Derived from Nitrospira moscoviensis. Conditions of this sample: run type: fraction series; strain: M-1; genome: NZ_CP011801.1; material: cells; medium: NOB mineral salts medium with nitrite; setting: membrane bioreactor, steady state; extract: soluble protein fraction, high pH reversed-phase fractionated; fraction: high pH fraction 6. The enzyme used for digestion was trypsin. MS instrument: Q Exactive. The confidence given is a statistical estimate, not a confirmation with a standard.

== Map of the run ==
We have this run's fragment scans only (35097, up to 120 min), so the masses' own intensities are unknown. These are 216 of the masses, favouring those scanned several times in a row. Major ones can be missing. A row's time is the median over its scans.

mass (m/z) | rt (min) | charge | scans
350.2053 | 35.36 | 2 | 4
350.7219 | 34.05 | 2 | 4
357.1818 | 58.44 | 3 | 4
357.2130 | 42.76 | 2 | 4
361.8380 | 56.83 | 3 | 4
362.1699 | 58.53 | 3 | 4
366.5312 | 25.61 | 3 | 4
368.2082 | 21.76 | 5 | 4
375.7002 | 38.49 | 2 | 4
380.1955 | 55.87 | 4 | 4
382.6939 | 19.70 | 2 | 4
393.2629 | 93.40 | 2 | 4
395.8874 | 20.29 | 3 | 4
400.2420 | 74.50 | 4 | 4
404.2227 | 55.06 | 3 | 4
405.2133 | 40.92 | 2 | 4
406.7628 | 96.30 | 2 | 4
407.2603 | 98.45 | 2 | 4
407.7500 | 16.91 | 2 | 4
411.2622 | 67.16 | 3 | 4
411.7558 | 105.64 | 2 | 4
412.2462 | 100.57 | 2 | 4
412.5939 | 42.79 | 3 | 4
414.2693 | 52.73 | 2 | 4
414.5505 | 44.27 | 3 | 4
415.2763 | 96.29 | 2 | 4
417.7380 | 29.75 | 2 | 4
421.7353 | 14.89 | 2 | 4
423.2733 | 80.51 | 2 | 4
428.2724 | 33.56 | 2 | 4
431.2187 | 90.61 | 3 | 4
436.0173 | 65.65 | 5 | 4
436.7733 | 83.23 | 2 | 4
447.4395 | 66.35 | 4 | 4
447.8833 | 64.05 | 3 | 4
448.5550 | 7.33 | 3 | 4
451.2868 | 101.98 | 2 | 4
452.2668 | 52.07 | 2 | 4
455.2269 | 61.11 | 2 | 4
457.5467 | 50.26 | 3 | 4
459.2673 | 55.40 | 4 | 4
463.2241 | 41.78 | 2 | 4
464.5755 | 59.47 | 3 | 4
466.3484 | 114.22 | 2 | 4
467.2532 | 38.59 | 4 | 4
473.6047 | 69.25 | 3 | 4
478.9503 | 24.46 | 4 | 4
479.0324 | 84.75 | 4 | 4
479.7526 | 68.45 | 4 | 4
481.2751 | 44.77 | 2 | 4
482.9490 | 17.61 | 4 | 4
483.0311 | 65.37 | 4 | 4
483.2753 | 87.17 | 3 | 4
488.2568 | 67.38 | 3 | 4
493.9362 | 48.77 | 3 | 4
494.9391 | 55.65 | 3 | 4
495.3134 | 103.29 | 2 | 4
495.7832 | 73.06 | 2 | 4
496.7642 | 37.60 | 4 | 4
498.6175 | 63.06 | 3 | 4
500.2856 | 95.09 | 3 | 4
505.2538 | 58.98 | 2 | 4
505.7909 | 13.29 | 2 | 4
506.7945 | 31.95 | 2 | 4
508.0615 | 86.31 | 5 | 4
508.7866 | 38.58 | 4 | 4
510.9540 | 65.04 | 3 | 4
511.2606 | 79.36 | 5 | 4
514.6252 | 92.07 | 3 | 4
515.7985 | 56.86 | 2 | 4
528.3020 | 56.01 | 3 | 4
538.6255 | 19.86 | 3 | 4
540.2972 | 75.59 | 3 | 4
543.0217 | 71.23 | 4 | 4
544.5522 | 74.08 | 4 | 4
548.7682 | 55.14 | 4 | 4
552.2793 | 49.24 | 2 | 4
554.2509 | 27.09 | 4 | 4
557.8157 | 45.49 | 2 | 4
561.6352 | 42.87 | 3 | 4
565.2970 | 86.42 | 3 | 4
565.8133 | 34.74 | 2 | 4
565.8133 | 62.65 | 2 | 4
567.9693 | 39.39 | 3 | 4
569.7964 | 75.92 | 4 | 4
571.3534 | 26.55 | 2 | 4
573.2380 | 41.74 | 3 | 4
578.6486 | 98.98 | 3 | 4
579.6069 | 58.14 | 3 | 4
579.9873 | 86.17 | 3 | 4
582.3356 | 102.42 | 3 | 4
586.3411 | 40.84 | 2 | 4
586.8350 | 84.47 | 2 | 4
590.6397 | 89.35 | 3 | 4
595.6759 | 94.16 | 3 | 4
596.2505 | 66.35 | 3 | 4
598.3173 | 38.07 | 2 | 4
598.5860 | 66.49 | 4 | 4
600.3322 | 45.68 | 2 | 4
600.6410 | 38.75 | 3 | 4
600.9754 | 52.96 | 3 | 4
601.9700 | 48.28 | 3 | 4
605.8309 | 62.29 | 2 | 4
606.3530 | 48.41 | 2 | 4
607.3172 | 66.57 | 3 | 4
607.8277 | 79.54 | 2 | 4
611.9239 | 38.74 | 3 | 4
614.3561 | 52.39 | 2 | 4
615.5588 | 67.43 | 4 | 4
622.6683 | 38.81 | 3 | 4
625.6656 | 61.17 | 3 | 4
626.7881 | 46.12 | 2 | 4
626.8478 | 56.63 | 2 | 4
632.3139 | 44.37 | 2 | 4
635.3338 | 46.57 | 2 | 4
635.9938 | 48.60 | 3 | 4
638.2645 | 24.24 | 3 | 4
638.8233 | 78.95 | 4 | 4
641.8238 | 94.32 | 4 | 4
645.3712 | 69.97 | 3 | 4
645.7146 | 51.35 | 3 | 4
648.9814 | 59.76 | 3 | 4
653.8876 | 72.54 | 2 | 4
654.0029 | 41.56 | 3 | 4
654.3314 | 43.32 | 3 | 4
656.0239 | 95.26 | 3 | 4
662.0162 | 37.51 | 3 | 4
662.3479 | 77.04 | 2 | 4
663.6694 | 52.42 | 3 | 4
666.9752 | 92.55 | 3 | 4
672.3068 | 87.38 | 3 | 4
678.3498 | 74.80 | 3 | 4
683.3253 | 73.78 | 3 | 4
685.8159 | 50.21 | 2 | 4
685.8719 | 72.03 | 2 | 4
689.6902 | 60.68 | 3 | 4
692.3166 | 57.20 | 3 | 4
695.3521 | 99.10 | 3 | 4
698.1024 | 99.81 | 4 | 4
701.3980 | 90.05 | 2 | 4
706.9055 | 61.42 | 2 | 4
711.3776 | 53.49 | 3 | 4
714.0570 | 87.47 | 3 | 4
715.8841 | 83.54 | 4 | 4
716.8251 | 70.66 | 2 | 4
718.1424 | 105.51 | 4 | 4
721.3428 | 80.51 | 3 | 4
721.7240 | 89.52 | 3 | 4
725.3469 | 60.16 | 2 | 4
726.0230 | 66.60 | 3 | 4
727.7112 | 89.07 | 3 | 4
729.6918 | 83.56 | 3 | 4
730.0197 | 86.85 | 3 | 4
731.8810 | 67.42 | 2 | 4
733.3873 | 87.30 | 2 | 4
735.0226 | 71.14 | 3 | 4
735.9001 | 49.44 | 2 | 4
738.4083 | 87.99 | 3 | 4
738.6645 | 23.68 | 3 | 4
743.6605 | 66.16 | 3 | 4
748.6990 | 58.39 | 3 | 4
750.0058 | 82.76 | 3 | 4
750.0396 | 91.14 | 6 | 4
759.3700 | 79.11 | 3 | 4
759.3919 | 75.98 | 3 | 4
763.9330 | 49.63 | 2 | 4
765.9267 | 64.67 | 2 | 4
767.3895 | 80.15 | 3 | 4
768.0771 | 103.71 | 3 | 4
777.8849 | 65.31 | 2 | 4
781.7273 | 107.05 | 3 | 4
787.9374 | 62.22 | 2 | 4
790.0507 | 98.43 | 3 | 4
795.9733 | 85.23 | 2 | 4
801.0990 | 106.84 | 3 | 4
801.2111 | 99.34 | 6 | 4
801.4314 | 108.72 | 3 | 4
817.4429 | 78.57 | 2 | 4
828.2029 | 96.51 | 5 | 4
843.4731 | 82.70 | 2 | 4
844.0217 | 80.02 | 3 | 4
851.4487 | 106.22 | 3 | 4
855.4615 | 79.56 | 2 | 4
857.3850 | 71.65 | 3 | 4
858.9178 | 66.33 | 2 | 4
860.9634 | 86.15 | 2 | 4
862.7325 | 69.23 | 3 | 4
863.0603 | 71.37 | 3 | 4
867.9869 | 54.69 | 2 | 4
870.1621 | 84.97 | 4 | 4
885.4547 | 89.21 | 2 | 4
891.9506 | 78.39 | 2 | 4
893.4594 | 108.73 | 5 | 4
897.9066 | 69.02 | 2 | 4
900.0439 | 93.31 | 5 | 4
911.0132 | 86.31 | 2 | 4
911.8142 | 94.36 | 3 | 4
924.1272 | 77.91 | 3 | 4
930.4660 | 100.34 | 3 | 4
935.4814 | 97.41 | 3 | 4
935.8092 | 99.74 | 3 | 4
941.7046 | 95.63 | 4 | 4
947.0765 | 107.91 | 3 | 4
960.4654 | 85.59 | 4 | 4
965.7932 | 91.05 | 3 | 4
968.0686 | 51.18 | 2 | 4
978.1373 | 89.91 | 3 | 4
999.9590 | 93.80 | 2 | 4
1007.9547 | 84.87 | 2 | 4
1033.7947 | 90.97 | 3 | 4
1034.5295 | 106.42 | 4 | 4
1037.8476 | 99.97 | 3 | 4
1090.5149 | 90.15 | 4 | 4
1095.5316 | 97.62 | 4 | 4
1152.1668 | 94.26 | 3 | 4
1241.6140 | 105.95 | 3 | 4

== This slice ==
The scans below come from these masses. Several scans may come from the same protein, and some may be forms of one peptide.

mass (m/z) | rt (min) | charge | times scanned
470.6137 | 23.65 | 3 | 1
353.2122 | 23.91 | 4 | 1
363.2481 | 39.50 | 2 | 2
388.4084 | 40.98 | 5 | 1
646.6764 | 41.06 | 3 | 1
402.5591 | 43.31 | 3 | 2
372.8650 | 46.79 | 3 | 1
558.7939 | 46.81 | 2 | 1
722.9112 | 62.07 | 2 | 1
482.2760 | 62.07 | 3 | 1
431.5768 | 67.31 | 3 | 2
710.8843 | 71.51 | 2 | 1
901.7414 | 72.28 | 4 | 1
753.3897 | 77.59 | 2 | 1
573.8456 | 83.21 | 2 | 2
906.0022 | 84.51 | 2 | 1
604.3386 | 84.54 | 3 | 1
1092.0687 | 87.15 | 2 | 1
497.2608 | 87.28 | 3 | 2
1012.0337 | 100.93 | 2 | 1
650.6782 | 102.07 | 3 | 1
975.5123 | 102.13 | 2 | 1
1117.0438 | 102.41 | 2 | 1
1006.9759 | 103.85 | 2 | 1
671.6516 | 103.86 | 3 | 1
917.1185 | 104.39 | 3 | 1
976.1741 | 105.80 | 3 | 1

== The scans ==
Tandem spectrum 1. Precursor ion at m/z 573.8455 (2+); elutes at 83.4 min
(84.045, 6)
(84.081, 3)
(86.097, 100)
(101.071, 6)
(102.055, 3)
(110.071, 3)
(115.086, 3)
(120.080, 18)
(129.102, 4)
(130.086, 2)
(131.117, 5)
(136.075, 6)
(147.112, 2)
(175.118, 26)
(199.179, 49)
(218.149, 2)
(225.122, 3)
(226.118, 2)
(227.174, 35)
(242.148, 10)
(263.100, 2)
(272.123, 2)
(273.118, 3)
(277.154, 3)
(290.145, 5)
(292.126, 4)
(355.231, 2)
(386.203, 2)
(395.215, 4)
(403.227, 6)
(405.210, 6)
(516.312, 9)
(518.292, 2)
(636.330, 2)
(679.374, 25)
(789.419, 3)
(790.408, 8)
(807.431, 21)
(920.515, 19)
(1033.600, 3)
Call: LLIQYLIDR, very high
Interpreted peaks:
Imm-L/I: 86.10
a(2): 199.18
b(2): 227.17
y(1): 175.12
y(5): 679.37
y(6): 807.43
y(7): 920.52
int IQ: 242.15
y(4): 516.31
y(6)-NH3: 790.41
Imm-Y: 136.08
Imm-Q-NH3: 84.05
Imm-Q: 101.07
y(3): 403.23
int IQY: 405.21
y(2): 290.15
y(6)-H2O 2+: 395.22
int QY: 292.13
y(8): 1033.60
y(6)-H2O: 789.42
int YL: 277.15
y(2)-NH3: 273.12
y(3)-NH3: 386.20
int LIQ: 355.23
int LIQY: 518.29

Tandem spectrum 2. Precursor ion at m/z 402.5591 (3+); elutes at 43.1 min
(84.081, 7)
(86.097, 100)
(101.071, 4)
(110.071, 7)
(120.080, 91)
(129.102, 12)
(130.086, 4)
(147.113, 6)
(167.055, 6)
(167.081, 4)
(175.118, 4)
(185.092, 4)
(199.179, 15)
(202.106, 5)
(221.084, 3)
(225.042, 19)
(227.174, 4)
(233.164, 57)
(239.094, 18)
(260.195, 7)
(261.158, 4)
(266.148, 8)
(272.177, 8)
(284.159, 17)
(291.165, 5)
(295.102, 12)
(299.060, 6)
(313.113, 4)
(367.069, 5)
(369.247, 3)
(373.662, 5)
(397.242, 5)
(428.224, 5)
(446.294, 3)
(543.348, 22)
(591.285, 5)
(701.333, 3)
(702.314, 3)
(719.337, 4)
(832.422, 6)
Call: FIILQYHGSK, very high
Interpreted peaks:
Imm-L/I: 86.10
Imm-F: 120.08
a(2): 233.16
int II-CO: 199.18
y(1)-H2O: 129.10
Imm-H: 110.07
Imm-K-NH3: 84.08
y(7): 832.42
y(1): 147.11
y(3): 291.17
y(5): 591.29
y(4): 428.22
y(1)-NH3: 130.09
b(2): 261.16
Imm-Q: 101.07
y(6): 719.34
int II: 227.17
y(6)-H2O: 701.33
y(6)-NH3: 702.31

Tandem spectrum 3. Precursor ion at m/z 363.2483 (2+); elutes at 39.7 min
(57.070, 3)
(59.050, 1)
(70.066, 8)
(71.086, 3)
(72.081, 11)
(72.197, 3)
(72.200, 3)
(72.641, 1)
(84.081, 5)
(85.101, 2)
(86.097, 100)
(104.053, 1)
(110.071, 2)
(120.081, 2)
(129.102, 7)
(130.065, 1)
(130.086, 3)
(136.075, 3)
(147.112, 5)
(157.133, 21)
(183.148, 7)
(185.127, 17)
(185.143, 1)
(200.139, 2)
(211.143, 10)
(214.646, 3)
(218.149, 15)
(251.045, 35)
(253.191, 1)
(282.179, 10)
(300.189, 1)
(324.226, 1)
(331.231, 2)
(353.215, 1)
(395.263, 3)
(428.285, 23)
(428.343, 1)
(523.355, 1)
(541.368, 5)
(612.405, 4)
Call: LALPLAK, very high
Interpreted peaks:
Imm-L/I: 86.10
y(4): 428.29
a(2): 157.13
b(2): 185.13
y(2): 218.15
int LP: 211.14
int ALP: 282.18
Imm-P: 70.07
int LP-CO: 183.15
y(1)-H2O: 129.10
y(1): 147.11
Imm-K-NH3: 84.08
y(5): 541.37
y(6): 612.41
y(1)-NH3: 130.09
y(4) 2+: 214.65
b(4): 395.26
y(3): 331.23
y(2)-H2O: 200.14
int LPL: 324.23

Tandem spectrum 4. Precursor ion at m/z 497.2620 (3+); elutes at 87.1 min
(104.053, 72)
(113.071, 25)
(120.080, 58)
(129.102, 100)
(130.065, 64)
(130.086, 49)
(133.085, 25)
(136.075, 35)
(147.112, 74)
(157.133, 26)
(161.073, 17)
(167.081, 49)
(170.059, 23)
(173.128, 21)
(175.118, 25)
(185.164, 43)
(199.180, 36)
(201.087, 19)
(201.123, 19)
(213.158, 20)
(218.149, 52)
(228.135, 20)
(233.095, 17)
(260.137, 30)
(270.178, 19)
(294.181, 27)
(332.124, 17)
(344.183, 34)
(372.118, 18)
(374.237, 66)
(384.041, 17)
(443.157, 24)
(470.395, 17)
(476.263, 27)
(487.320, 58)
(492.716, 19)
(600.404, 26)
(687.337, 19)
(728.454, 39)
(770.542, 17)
Call: EMEALGMGALLGVAK, high
Interpreted peaks:
y(1)-H2O: 129.10
y(1): 147.11
Imm-M: 104.05
y(4): 374.24
y(5): 487.32
y(2): 218.15
y(1)-NH3: 130.09
y(8): 728.45
y(6): 600.40
b(4)-H2O: 443.16
y(2)-NH3: 201.12
int LGV: 270.18
b(3)-H2O: 372.12
int MEA: 332.12
a(2): 233.10

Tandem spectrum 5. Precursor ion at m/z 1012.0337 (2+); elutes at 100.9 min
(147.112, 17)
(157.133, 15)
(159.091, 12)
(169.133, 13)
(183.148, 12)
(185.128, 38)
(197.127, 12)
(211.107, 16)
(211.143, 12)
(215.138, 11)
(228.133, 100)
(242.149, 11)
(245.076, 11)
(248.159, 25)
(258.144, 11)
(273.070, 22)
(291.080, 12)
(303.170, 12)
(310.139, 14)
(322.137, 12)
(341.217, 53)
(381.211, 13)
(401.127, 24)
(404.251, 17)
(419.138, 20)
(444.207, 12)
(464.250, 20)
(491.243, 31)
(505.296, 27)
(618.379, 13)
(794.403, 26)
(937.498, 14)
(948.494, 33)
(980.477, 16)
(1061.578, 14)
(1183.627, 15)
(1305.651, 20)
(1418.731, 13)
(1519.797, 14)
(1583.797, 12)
Call: LAVGYTLDEITNDITGVTK, very high
Interpreted peaks:
int AVG: 228.13
b(4): 341.22
b(2): 185.13
y(9): 948.49
y(5): 505.30
y(2): 248.16
y(12): 1305.65
y(4): 404.25
y(1): 147.11
a(2): 157.13
y(10): 1061.58
y(6): 618.38
y(13): 1418.73
int GYT: 322.14
int ITND: 444.21
int TGV: 258.14

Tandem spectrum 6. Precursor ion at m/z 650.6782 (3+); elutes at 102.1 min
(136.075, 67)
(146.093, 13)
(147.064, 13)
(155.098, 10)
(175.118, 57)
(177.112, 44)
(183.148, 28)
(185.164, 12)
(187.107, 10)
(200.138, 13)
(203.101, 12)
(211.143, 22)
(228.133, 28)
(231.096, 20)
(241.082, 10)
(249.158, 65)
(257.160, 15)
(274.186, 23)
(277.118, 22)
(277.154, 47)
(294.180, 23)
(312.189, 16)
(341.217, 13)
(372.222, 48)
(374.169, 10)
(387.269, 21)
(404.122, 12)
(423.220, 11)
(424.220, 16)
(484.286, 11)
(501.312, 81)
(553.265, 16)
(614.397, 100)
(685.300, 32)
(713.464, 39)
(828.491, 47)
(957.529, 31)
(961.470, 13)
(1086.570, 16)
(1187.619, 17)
Call: LYFEPLTEEDVLNIVR, very high
Interpreted peaks:
y(5): 614.40
y(4): 501.31
Imm-Y: 136.08
a(2): 249.16
y(1): 175.12
b(2): 277.15
y(7): 828.49
y(6): 713.46
int PLTEED: 685.30
y(8): 957.53
int PL-CO: 183.15
int LN: 228.13
y(2): 274.19
int PLT-H2O: 294.18
int FE: 277.12
int PL: 211.14
y(3): 387.27
int TE: 231.10
y(10): 1187.62
b(3): 424.22
int PLT: 312.19
y(9): 1086.57
b(4): 553.27
y(2)-NH3: 257.16
int LNI: 341.22
int LN-CO: 200.14
int TE-CO: 203.10
y(4)-NH3: 484.29
int FEP: 374.17

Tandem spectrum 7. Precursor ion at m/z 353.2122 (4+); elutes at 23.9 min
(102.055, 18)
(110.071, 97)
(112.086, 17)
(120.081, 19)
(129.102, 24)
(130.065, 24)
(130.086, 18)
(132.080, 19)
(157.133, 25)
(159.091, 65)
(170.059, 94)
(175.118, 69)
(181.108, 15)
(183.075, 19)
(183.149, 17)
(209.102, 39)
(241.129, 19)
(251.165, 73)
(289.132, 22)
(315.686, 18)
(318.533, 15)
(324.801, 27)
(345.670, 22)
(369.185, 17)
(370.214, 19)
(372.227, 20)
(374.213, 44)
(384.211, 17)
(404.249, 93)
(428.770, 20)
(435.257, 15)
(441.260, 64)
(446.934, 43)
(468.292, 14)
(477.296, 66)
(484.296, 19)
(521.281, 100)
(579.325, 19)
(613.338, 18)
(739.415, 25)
Call: AQTRPLIEGIRR, very high
Interpreted peaks:
y(10) 3+: 404.25
y(4) 2+: 251.17
y(1): 175.12
y(8) 2+: 477.30
y(11) 3+: 446.93
y(6) 2+: 372.23
y(7) 2+: 428.77
b(2)-NH3: 183.08
y(4)-NH3: 484.30
y(5)-NH3: 613.34
y(5) 2+: 315.69
Imm-E: 102.06
Imm-R-NH3: 112.09
y(8) 3+: 318.53
y(8)-H2O 2+: 468.29

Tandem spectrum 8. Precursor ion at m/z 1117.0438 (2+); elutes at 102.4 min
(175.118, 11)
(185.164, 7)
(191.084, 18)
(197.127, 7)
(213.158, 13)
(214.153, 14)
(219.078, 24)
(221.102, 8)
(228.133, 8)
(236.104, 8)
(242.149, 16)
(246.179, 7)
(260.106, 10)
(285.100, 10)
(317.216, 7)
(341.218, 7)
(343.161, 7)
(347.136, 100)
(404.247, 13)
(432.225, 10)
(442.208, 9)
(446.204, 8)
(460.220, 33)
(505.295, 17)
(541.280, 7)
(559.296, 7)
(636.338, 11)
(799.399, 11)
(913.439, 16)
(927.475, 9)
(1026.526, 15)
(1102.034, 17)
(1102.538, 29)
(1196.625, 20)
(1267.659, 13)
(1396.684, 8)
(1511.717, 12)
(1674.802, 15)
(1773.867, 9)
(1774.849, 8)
Call: SMQIVYDEAGLLNYMTSAVK, very high
Interpreted peaks:
b(3): 347.14
b(4): 460.22
b(2): 219.08
y(11): 1196.63
a(2): 191.08
y(5): 505.30
int QI: 242.15
y(8): 913.44
y(15): 1674.80
y(9): 1026.53
int QI-CO: 214.15
int IV: 213.16
y(12): 1267.66
y(4): 404.25
y(14): 1511.72
y(7): 799.40
y(6): 636.34
int MQ: 260.11
a(4): 432.23
y(16): 1773.87
b(4)-H2O: 442.21
int LN: 228.13
b(5): 559.30
int QIV: 341.22
int IV-CO: 185.16
y(3): 317.22
y(2): 246.18
b(5)-H2O: 541.28

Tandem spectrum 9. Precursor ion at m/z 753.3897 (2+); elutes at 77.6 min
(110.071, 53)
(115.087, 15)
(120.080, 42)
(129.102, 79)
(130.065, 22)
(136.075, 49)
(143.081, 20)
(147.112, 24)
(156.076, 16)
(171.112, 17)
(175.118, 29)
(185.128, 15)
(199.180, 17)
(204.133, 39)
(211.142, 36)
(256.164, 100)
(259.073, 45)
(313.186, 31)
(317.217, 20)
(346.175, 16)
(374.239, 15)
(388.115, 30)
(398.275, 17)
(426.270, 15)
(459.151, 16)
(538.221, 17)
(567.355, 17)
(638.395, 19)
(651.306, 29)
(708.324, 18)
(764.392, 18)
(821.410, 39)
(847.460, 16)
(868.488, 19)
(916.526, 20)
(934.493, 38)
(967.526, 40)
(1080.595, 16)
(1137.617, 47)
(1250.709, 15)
Call: EM[Oxidation]EALGMGALLGVAK, high
Interpreted peaks:
y(1)-H2O: 129.10
b(2)-H2O: 259.07
b(3)-H2O: 388.12
y(1): 147.11
y(10): 916.53
y(3): 317.22
b(4)-H2O: 459.15
y(4): 374.24

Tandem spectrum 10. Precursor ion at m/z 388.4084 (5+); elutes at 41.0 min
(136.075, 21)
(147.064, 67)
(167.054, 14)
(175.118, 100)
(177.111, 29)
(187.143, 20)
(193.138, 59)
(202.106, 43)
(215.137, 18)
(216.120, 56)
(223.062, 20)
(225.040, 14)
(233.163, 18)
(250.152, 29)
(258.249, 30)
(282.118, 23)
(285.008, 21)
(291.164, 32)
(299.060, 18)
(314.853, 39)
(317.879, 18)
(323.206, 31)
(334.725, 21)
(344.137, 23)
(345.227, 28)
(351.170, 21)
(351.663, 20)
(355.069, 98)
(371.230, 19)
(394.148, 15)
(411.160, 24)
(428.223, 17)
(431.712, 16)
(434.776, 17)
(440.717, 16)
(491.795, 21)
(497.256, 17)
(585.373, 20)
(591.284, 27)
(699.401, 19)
Relative to scan 2, this peptide measures about 732.35 Da heavier. The peaks in common include that scan's y(3), y(4) and y(5).
Call: GSHEPPKFIILQYHGSK, high
Interpreted peaks:
y(3): 291.16
int PPK: 323.21
y(5): 591.28
b(4): 411.16
b(3): 282.12
y(6)-H2O 2+: 351.17
Imm-Y: 136.08
y(6)-NH3 2+: 351.66
y(4): 428.22
b(9) 2+: 497.26
b(8) 2+: 440.72
b(8)-H2O 2+: 431.71

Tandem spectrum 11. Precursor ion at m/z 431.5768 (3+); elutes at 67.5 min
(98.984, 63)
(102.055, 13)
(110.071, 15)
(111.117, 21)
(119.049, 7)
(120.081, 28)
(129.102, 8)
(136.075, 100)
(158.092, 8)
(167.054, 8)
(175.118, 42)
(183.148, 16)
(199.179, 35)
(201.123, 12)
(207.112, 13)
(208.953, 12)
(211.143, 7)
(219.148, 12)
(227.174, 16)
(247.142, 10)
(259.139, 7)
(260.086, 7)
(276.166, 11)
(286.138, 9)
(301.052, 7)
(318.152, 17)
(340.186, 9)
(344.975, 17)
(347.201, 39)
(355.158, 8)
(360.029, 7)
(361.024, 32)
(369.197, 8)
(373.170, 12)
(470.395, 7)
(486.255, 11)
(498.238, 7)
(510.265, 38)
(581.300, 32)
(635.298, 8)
Call: LILSDGLAYATR, very high
Interpreted peaks:
Imm-Y: 136.08
y(1): 175.12
y(3): 347.20
y(4): 510.27
a(2): 199.18
y(5): 581.30
b(2): 227.17
int LS: 201.12
int LSDG: 373.17
y(2): 276.17
int DGL: 286.14
y(1)-NH3: 158.09
int SDG: 260.09
y(2)-NH3: 259.14

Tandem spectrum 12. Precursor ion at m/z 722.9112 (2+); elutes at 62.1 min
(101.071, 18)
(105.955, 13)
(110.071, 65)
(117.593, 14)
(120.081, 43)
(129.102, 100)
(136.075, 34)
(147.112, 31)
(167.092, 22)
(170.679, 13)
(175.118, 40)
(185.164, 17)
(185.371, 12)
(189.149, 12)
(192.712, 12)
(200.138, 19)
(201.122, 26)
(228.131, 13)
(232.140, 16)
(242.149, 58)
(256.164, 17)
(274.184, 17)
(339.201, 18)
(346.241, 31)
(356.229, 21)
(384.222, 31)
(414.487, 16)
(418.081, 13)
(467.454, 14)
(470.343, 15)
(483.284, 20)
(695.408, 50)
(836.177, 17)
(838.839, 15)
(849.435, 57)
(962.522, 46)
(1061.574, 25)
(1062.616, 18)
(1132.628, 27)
Call: GALAAVLGMESVAKK, very high
Interpreted peaks:
y(1)-H2O: 129.10
b(3): 242.15
y(8): 849.44
y(9): 962.52
b(5): 384.22
y(1): 147.11
y(3): 346.24
y(11): 1132.63
y(10): 1061.57
b(6): 483.28
a(2): 101.07
int ALA: 256.16

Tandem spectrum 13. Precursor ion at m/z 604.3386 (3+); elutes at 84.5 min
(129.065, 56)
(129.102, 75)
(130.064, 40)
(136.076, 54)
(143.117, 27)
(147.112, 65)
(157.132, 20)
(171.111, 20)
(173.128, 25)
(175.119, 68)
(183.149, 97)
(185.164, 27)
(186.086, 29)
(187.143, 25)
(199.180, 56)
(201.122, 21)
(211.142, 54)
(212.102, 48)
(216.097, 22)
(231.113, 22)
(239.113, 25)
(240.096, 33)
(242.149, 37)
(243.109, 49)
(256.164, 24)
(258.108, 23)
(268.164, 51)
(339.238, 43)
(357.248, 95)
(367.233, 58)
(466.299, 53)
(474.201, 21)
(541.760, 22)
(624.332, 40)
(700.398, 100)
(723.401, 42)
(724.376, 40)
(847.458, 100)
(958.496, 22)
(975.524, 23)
Call: EQPIGVVLQFGGQTPLK, very high
Interpreted peaks:
y(7): 700.40
y(8): 847.46
y(3): 357.25
y(1)-H2O: 129.10
y(1): 147.11
int PIGV: 367.23
int PIGVV: 466.30
int PIG: 268.16
int GGQ: 243.11
y(3)-H2O: 339.24
b(7): 723.40
b(6): 624.33
b(2)-H2O: 240.10
int GVV: 256.16
y(9): 975.52
b(2): 258.11
y(9)-NH3: 958.50

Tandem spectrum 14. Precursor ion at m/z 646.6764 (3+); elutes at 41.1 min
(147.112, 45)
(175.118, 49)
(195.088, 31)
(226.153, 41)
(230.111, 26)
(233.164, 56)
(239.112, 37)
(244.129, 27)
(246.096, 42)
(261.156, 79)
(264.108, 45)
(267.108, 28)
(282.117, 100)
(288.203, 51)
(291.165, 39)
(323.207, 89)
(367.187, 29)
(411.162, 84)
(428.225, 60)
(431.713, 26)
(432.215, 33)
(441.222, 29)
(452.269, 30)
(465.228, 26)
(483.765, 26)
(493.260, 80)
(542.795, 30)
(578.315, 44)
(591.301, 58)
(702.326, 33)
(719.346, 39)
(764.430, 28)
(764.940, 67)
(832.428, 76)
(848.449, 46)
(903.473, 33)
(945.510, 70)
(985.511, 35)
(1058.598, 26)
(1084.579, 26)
Same neutral mass as scan 10, in a different charge state and at about the same time. The peaks in common include scan 10's b(3), b(4), y(3) and y(4).
Call: GSHEPPKFIILQYHGSK, very high
Interpreted peaks:
b(3): 282.12
int PPK: 323.21
b(4): 411.16
y(7): 832.43
y(8): 945.51
y(4): 428.23
b(3)-H2O: 264.11
y(1): 147.11
y(6): 719.35
y(3): 291.17
y(6)-NH3: 702.33
b(7) 2+: 367.19
y(13) 2+: 764.43
b(8)-H2O 2+: 431.71
y(9): 1058.60

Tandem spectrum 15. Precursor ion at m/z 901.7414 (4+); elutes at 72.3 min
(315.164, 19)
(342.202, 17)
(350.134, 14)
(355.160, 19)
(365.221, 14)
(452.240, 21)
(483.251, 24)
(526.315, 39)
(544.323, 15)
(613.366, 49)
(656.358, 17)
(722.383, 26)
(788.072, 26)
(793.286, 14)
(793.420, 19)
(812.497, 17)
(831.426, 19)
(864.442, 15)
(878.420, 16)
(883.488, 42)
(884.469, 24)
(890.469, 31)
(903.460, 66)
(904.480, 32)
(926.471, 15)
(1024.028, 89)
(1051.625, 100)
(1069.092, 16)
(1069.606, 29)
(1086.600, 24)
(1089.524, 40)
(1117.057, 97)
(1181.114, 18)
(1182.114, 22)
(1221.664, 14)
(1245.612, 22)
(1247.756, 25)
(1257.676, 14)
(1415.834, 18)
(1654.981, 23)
Call: IVSQTSFDLVAYAAPQEKPAAPAPVPAAAKPAQLGK selected as M+1, high
Interpreted peaks:
y(11): 1051.63
y(6): 613.37
y(11) 2+: 526.32
y(13): 1247.76
y(18): 1654.98
int VSQ: 315.16
int PQE: 355.16
y(15): 1415.83
y(8): 812.50
y(22) 2+: 1069.09
b(8): 878.42
int PAPV: 365.22
int SFD: 350.13
y(25) 2+: 1221.66

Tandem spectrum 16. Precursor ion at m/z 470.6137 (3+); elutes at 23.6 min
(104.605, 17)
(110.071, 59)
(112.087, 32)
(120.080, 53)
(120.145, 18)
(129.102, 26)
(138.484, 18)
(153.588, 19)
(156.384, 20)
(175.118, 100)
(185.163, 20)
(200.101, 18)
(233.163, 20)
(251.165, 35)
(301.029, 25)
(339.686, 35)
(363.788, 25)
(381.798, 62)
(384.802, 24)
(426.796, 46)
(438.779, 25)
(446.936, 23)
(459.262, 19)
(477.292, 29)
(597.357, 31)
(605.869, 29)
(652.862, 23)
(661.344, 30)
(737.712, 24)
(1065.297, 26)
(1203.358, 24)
The same neutral mass as scan 7, in a different charge state and at about the same time. The peaks in common include scan 7's y(1), y(4) 2+, y(8) 2+ and y(11) 3+.
Call: AQTRPLIEGIRR, high
Interpreted peaks:
y(1): 175.12
y(4) 2+: 251.17
Imm-R-NH3: 112.09
y(10)-NH3 2+: 597.36
y(10) 2+: 605.87
y(8) 2+: 477.29
y(11) 3+: 446.94
b(2): 200.10

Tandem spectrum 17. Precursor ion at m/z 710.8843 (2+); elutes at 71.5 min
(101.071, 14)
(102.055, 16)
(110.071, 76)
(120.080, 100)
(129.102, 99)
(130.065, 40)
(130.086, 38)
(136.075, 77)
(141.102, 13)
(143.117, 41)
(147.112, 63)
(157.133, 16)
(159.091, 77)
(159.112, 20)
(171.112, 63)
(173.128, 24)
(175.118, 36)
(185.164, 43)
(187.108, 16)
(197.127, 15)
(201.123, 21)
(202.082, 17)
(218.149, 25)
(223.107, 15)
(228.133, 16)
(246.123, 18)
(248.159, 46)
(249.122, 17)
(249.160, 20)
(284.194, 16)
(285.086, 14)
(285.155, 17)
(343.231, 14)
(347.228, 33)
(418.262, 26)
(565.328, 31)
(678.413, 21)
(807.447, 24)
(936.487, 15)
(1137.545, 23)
Call: LGLSNEELFAVTK, very high
Interpreted peaks:
Imm-F: 120.08
y(1)-H2O: 129.10
b(2): 171.11
y(1): 147.11
y(2): 248.16
a(2): 143.12
y(1)-NH3: 130.09
y(3): 347.23
y(5): 565.33
y(4): 418.26
y(7): 807.45
y(6): 678.41
Imm-E: 102.06
b(3): 284.19
y(8): 936.49

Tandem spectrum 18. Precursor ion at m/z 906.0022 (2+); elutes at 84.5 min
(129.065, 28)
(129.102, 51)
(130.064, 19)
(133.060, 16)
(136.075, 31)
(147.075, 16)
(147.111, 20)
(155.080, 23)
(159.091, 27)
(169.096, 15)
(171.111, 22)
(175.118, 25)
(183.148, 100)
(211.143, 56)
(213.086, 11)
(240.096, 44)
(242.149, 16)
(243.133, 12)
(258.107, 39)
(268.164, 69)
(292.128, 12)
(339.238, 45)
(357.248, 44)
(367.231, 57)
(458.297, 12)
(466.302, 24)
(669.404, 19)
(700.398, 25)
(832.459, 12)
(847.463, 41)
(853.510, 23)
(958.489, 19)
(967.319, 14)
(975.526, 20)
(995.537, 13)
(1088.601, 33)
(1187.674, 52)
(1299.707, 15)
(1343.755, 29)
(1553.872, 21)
The same neutral mass as scan 13, at another charge and at about the same time. Shared peaks include scan 13's b(2), y(1), y(3), y(7), y(8) and y(9).
Call: EQPIGVVLQFGGQTPLK, very high
Interpreted peaks:
int PIG: 268.16
int PIGV: 367.23
y(11): 1187.67
y(1)-H2O: 129.10
y(3)-H2O: 339.24
y(3): 357.25
b(2)-H2O: 240.10
y(8): 847.46
b(2): 258.11
y(10): 1088.60
y(13): 1343.76
y(7): 700.40
int PIGVV: 466.30
y(1): 147.11
y(9): 975.53
y(9)-NH3: 958.49
y(4): 458.30

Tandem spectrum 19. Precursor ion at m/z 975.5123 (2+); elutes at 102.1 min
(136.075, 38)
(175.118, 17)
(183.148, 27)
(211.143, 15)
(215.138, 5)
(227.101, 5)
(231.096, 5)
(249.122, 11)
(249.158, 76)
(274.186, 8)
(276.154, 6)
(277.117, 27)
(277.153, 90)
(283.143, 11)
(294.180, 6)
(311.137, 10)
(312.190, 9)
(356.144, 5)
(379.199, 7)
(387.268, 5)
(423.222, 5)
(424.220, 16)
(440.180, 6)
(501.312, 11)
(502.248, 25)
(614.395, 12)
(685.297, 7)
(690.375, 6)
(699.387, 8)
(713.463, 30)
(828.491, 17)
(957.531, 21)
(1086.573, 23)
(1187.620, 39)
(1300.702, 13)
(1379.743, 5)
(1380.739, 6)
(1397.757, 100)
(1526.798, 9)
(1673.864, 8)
The same neutral mass as scan 6, in a different charge state and at about the same time. Recurring here: that scan's y(3), y(4), y(5), y(6), y(7), y(8), y(9) and y(10).
Call: LYFEPLTEEDVLNIVR, very high
Interpreted peaks:
y(12): 1397.76
b(2): 277.15
a(2): 249.16
y(10): 1187.62
Imm-Y: 136.08
y(6): 713.46
int PL-CO: 183.15
int FE: 277.12
y(9): 1086.57
y(8): 957.53
y(1): 175.12
y(7): 828.49
b(3): 424.22
int PL: 211.14
y(11): 1300.70
y(5): 614.40
int YF-CO: 283.14
int FE-CO: 249.12
y(4): 501.31
int YF: 311.14
y(13): 1526.80
int PLT: 312.19
y(2): 274.19
y(14): 1673.86
y(12) 2+: 699.39
int PLTEED: 685.30
int YFE: 440.18
y(12)-H2O 2+: 690.38
y(12)-NH3: 1380.74
int PLT-H2O: 294.18
int TE: 231.10
y(12)-H2O: 1379.74
int EP: 227.10
int LT: 215.14
y(3): 387.27

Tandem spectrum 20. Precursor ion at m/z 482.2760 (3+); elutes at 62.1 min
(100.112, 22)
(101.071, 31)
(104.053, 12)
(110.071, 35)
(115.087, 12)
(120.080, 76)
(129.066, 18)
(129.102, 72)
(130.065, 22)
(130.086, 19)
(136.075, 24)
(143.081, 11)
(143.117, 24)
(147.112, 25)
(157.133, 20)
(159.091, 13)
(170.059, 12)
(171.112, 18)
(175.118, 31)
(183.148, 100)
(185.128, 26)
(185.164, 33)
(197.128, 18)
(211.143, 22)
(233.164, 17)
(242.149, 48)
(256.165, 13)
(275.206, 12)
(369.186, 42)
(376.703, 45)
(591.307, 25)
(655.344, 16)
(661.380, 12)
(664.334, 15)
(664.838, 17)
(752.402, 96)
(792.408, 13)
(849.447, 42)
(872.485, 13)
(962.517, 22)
Same neutral mass as scan 12, in a different charge state and at about the same time. The peaks in common include that scan's b(3), y(1), y(8) and y(9).
Call: GALAAVLGMESVAKK, very high
Interpreted peaks:
y(1)-H2O: 129.10
b(3): 242.15
y(8): 849.45
a(2): 101.07
y(1): 147.11
y(9): 962.52
y(1)-NH3: 130.09
b(2): 129.07
int ALA: 256.17
Imm-M: 104.05
y(6): 661.38
y(2): 275.21

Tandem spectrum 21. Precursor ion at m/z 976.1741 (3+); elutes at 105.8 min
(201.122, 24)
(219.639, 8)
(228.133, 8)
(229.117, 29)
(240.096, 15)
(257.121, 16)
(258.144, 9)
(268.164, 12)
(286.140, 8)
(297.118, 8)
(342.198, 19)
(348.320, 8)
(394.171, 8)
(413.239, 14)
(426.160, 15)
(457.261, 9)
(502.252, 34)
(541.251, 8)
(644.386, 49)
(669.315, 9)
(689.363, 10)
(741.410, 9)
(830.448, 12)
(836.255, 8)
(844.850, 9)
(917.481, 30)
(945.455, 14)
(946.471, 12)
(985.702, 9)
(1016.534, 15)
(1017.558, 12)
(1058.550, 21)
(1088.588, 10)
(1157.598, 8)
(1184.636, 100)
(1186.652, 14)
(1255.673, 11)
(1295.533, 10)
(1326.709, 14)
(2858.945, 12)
Call: DLIAFEQQLVQQADAAPAVSADGLLWR selected as M+1, very high
Interpreted peaks:
y(11): 1184.64
y(5): 644.39
y(8): 917.48
b(2): 229.12
a(2): 201.12
b(9): 1058.55
b(3): 342.20
int QQ: 257.12
y(9): 1016.53
b(8): 945.46
b(4): 413.24
y(13): 1326.71
int PAV: 268.16
y(7): 830.45
y(12): 1255.67
y(3)-NH3: 457.26
int AVS: 258.14
y(6)-H2O: 741.41
b(10): 1157.60
int VQ: 228.13
int DGL: 286.14

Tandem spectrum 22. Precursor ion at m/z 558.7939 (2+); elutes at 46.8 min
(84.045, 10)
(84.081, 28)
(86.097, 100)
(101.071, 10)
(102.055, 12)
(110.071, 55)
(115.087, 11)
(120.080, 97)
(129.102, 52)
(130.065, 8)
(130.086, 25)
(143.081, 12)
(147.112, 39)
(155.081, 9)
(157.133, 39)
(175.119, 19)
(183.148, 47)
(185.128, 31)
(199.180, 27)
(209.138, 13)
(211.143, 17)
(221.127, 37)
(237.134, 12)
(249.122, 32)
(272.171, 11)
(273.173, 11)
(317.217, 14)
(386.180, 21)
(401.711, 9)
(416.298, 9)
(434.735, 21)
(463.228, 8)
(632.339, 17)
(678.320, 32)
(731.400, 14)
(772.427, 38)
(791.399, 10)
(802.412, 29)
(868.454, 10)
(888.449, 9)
Call: TFHVWEGIK, very high
Interpreted peaks:
Imm-L/I: 86.10
Imm-F: 120.08
Imm-H: 110.07
y(1)-H2O: 129.10
y(1): 147.11
a(2): 221.13
b(2): 249.12
Imm-K-NH3: 84.08
y(1)-NH3: 130.09
b(3): 386.18
y(7) 2+: 434.74
y(5): 632.34
y(3): 317.22
y(6): 731.40
int HV-CO: 209.14
int HV: 237.13
Imm-E: 102.06
Imm-E-H2O: 84.05
y(7): 868.45
Further peaks fit a co-eluting peptide: LLPLSGAGAGMK, 2+, precursor 557.82. Ions: y(5) 463.23, y(8) 678.32, y(9) 791.40, y(10) 888.45

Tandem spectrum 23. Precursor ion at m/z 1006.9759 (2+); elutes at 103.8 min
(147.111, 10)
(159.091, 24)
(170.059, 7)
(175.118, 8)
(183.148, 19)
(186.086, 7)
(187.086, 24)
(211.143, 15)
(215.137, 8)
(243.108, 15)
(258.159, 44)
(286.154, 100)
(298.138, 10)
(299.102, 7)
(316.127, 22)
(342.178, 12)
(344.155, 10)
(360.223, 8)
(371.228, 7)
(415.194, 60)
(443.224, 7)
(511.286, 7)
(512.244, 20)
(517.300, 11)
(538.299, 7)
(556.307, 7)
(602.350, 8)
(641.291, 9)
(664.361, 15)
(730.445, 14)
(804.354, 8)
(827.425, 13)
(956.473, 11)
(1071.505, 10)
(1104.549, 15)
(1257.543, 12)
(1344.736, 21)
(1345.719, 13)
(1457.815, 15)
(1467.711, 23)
Call: VWEMPLWDEYFEQLK, very high
Interpreted peaks:
b(2): 286.15
b(3): 415.19
a(2): 258.16
Imm-W: 159.09
y(11): 1467.71
int WE: 316.13
int PLWD: 512.24
int PL-CO: 183.15
y(5): 664.36
int PL: 211.14
y(6): 827.43
y(4): 517.30
y(7): 956.47
y(8): 1071.51
y(1): 147.11
int PLWDE: 641.29
int PLWDEY: 804.35
y(3)-NH3: 371.23

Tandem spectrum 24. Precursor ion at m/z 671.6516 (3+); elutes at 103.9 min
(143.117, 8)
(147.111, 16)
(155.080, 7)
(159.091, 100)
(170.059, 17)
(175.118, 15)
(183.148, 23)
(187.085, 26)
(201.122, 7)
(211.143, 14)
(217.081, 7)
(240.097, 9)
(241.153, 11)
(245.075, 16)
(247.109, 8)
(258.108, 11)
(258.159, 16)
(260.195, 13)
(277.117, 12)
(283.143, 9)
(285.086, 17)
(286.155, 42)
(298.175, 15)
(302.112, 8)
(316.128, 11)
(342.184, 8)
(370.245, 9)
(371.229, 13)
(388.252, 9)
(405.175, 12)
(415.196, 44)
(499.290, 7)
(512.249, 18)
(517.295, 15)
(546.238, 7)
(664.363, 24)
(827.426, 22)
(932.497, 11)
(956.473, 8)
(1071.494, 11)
The same neutral mass as scan 23, at another charge and at about the same time. The peaks in common include that scan's b(2), b(3), y(1), y(4), y(5), y(6), y(7) and y(8).
Call: VWEMPLWDEYFEQLK, very high
Interpreted peaks:
Imm-W: 159.09
b(3): 415.20
b(2): 286.16
y(5): 664.36
int PL-CO: 183.15
y(6): 827.43
int PLWD: 512.25
y(1): 147.11
a(2): 258.16
int DE: 245.08
y(4): 517.30
int PL: 211.14
y(3)-NH3: 371.23
y(2): 260.20
int FEQ: 405.18
int FE: 277.12
int WE: 316.13
y(8): 1071.49
int EQ: 258.11
int EQ-H2O: 240.10
y(3): 388.25
y(3)-H2O: 370.25
int WD: 302.11
y(7): 956.47
int MPL: 342.18
int DE-CO: 217.08
b(4): 546.24
y(4)-H2O: 499.29

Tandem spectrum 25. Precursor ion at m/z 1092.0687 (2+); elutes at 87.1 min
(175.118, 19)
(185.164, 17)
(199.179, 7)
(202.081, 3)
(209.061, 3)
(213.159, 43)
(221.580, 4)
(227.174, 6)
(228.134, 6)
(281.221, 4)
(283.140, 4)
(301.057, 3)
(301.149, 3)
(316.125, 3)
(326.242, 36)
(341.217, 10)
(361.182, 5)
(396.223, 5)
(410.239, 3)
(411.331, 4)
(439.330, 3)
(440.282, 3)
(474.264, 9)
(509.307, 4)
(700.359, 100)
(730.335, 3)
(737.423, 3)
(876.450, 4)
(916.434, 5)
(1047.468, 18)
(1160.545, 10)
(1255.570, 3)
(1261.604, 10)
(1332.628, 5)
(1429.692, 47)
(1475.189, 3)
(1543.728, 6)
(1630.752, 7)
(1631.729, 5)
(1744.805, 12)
Call: VILINSNPATIMTDPELADR, very high
Interpreted peaks:
y(6): 700.36
y(13): 1429.69
b(2): 213.16
b(3): 326.24
y(1): 175.12
y(9): 1047.47
a(2): 185.16
y(16): 1744.81
y(10): 1160.55
int LIN: 341.22
y(11): 1261.60
y(4): 474.26
int IL-CO: 199.18
y(15): 1630.75
y(14): 1543.73
int IL: 227.17
int IN: 228.13
y(8): 916.43
y(3): 361.18
y(12): 1332.63
int NPA: 283.14
a(4): 411.33
int NSN: 316.13
int NS: 202.08
b(4): 439.33
b(7)-NH3: 737.42

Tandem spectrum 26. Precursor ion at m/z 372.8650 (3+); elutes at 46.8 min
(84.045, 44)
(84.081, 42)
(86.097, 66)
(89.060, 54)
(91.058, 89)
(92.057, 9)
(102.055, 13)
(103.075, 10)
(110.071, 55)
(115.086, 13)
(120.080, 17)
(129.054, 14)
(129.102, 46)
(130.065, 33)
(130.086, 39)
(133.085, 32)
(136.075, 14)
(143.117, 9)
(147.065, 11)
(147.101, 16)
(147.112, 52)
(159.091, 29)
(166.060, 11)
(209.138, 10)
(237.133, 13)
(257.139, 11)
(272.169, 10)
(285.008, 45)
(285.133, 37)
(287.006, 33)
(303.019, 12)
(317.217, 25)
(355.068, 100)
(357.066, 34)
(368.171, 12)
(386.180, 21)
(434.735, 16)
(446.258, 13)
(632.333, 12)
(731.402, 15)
The same neutral mass as scan 22, in a different charge state and at about the same time. Shared peaks include scan 22's b(3), y(1), y(3), y(5), y(6) and y(7) 2+.
Call: TFHVWEGIK, very high
Interpreted peaks:
Imm-L/I: 86.10
Imm-H: 110.07
y(1): 147.11
y(1)-H2O: 129.10
Imm-E-H2O: 84.05
Imm-K-NH3: 84.08
y(1)-NH3: 130.09
Imm-W: 159.09
y(3): 317.22
b(3): 386.18
Imm-F: 120.08
y(7) 2+: 434.74
y(6): 731.40
y(4): 446.26
Imm-E: 102.06
y(5): 632.33
b(3)-H2O: 368.17

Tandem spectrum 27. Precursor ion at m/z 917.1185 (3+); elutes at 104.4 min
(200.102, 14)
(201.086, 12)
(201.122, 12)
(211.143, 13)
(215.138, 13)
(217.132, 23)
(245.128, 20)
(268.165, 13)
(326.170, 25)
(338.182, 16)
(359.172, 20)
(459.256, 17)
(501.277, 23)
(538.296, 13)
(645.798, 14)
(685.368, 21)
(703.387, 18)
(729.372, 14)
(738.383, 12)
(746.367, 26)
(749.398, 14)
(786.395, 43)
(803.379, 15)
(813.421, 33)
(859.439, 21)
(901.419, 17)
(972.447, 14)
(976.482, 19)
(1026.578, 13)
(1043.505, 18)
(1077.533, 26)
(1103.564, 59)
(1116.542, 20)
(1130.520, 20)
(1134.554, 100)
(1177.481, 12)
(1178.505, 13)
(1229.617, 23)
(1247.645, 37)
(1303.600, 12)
Call: GSSPIDVGQAM[Oxidation]AEGAILGTYQFTVYR selected as M+2, high
Interpreted peaks:
y(9): 1134.55
y(10): 1247.65
y(6): 813.42
y(8): 1077.53
int PID: 326.17
y(10)-H2O: 1229.62
y(5): 685.37
b(12): 1130.52
y(9)-H2O: 1116.54
y(7): 976.48
y(2): 338.18
y(4): 538.30

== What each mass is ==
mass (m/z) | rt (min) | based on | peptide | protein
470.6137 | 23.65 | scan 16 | AQTRPLIEGIRR | pepA
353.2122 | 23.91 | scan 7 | AQTRPLIEGIRR | pepA
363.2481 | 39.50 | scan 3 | LALPLAK | carB
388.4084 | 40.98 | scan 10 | GSHEPPKFIILQYHGSK | pepA
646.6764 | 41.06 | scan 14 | GSHEPPKFIILQYHGSK | pepA
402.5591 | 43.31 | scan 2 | FIILQYHGSK | pepA
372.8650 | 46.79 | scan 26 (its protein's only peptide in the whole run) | TFHVWEGIK | Uncharacterized protein (A0A0K2GGJ7) (rests on one peptide)
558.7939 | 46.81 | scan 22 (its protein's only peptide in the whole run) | TFHVWEGIK | Uncharacterized protein (A0A0K2GGJ7) (rests on one peptide)
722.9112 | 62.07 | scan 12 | GALAAVLGMESVAKK | carB
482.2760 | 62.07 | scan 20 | GALAAVLGMESVAKK | carB
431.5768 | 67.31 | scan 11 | LILSDGLAYATR | pepA
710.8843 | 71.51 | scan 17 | LGLSNEELFAVTK | carB
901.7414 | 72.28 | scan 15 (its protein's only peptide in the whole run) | IVSQTSFDLVAYAAPQEKPAAPAPVPAAAKPAQLGK selected as M+1 | Putative Type IV pilus biogenesis protein PilO (A0A0K2GAP1) (rests on one peptide)
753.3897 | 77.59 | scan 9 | EM[Oxidation]EALGMGALLGVAK | pepA
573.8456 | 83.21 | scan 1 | LLIQYLIDR | pepA
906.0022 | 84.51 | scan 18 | EQPIGVVLQFGGQTPLK | carB
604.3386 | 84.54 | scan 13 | EQPIGVVLQFGGQTPLK | carB
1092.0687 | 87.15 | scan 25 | VILINSNPATIMTDPELADR | carB
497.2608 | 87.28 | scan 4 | EMEALGMGALLGVAK | pepA
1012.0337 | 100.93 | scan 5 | LAVGYTLDEITNDITGVTK | carB
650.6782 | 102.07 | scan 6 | LYFEPLTEEDVLNIVR | carB
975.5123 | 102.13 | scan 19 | LYFEPLTEEDVLNIVR | carB
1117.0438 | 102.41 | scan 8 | SMQIVYDEAGLLNYMTSAVK | carB
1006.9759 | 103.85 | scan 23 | VWEMPLWDEYFEQLK | pepA
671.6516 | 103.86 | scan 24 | VWEMPLWDEYFEQLK | pepA
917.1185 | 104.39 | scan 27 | GSSPIDVGQAM[Oxidation]AEGAILGTYQFTVYR selected as M+2 | pepA
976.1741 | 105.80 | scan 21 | DLIAFEQQLVQQADAAPAVSADGLLWR selected as M+1 | carB

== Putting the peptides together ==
- Scans 1, 2, 4, 7, 9, 10, 11, 14, 16, 23, 24 and 27: 8 peptides of Probable cytosol aminopeptidase (pepA, A0A0K2G6Y2). These scans cover residues 123-148, 167-178, 227-258, 357-368, 417-431 and 492-500 of its 502 residues.
- Scans 3, 5, 6, 8, 12, 13, 17, 18, 19, 20, 21 and 25: 9 peptides of Carbamoyl phosphate synthase large chain (carB, A0A0K2GFT3). These scans cover residues 44-63, 326-344, 452-464, 475-501, 626-641, 643-666, 734-753 and 1056-1070 of its 1084 residues.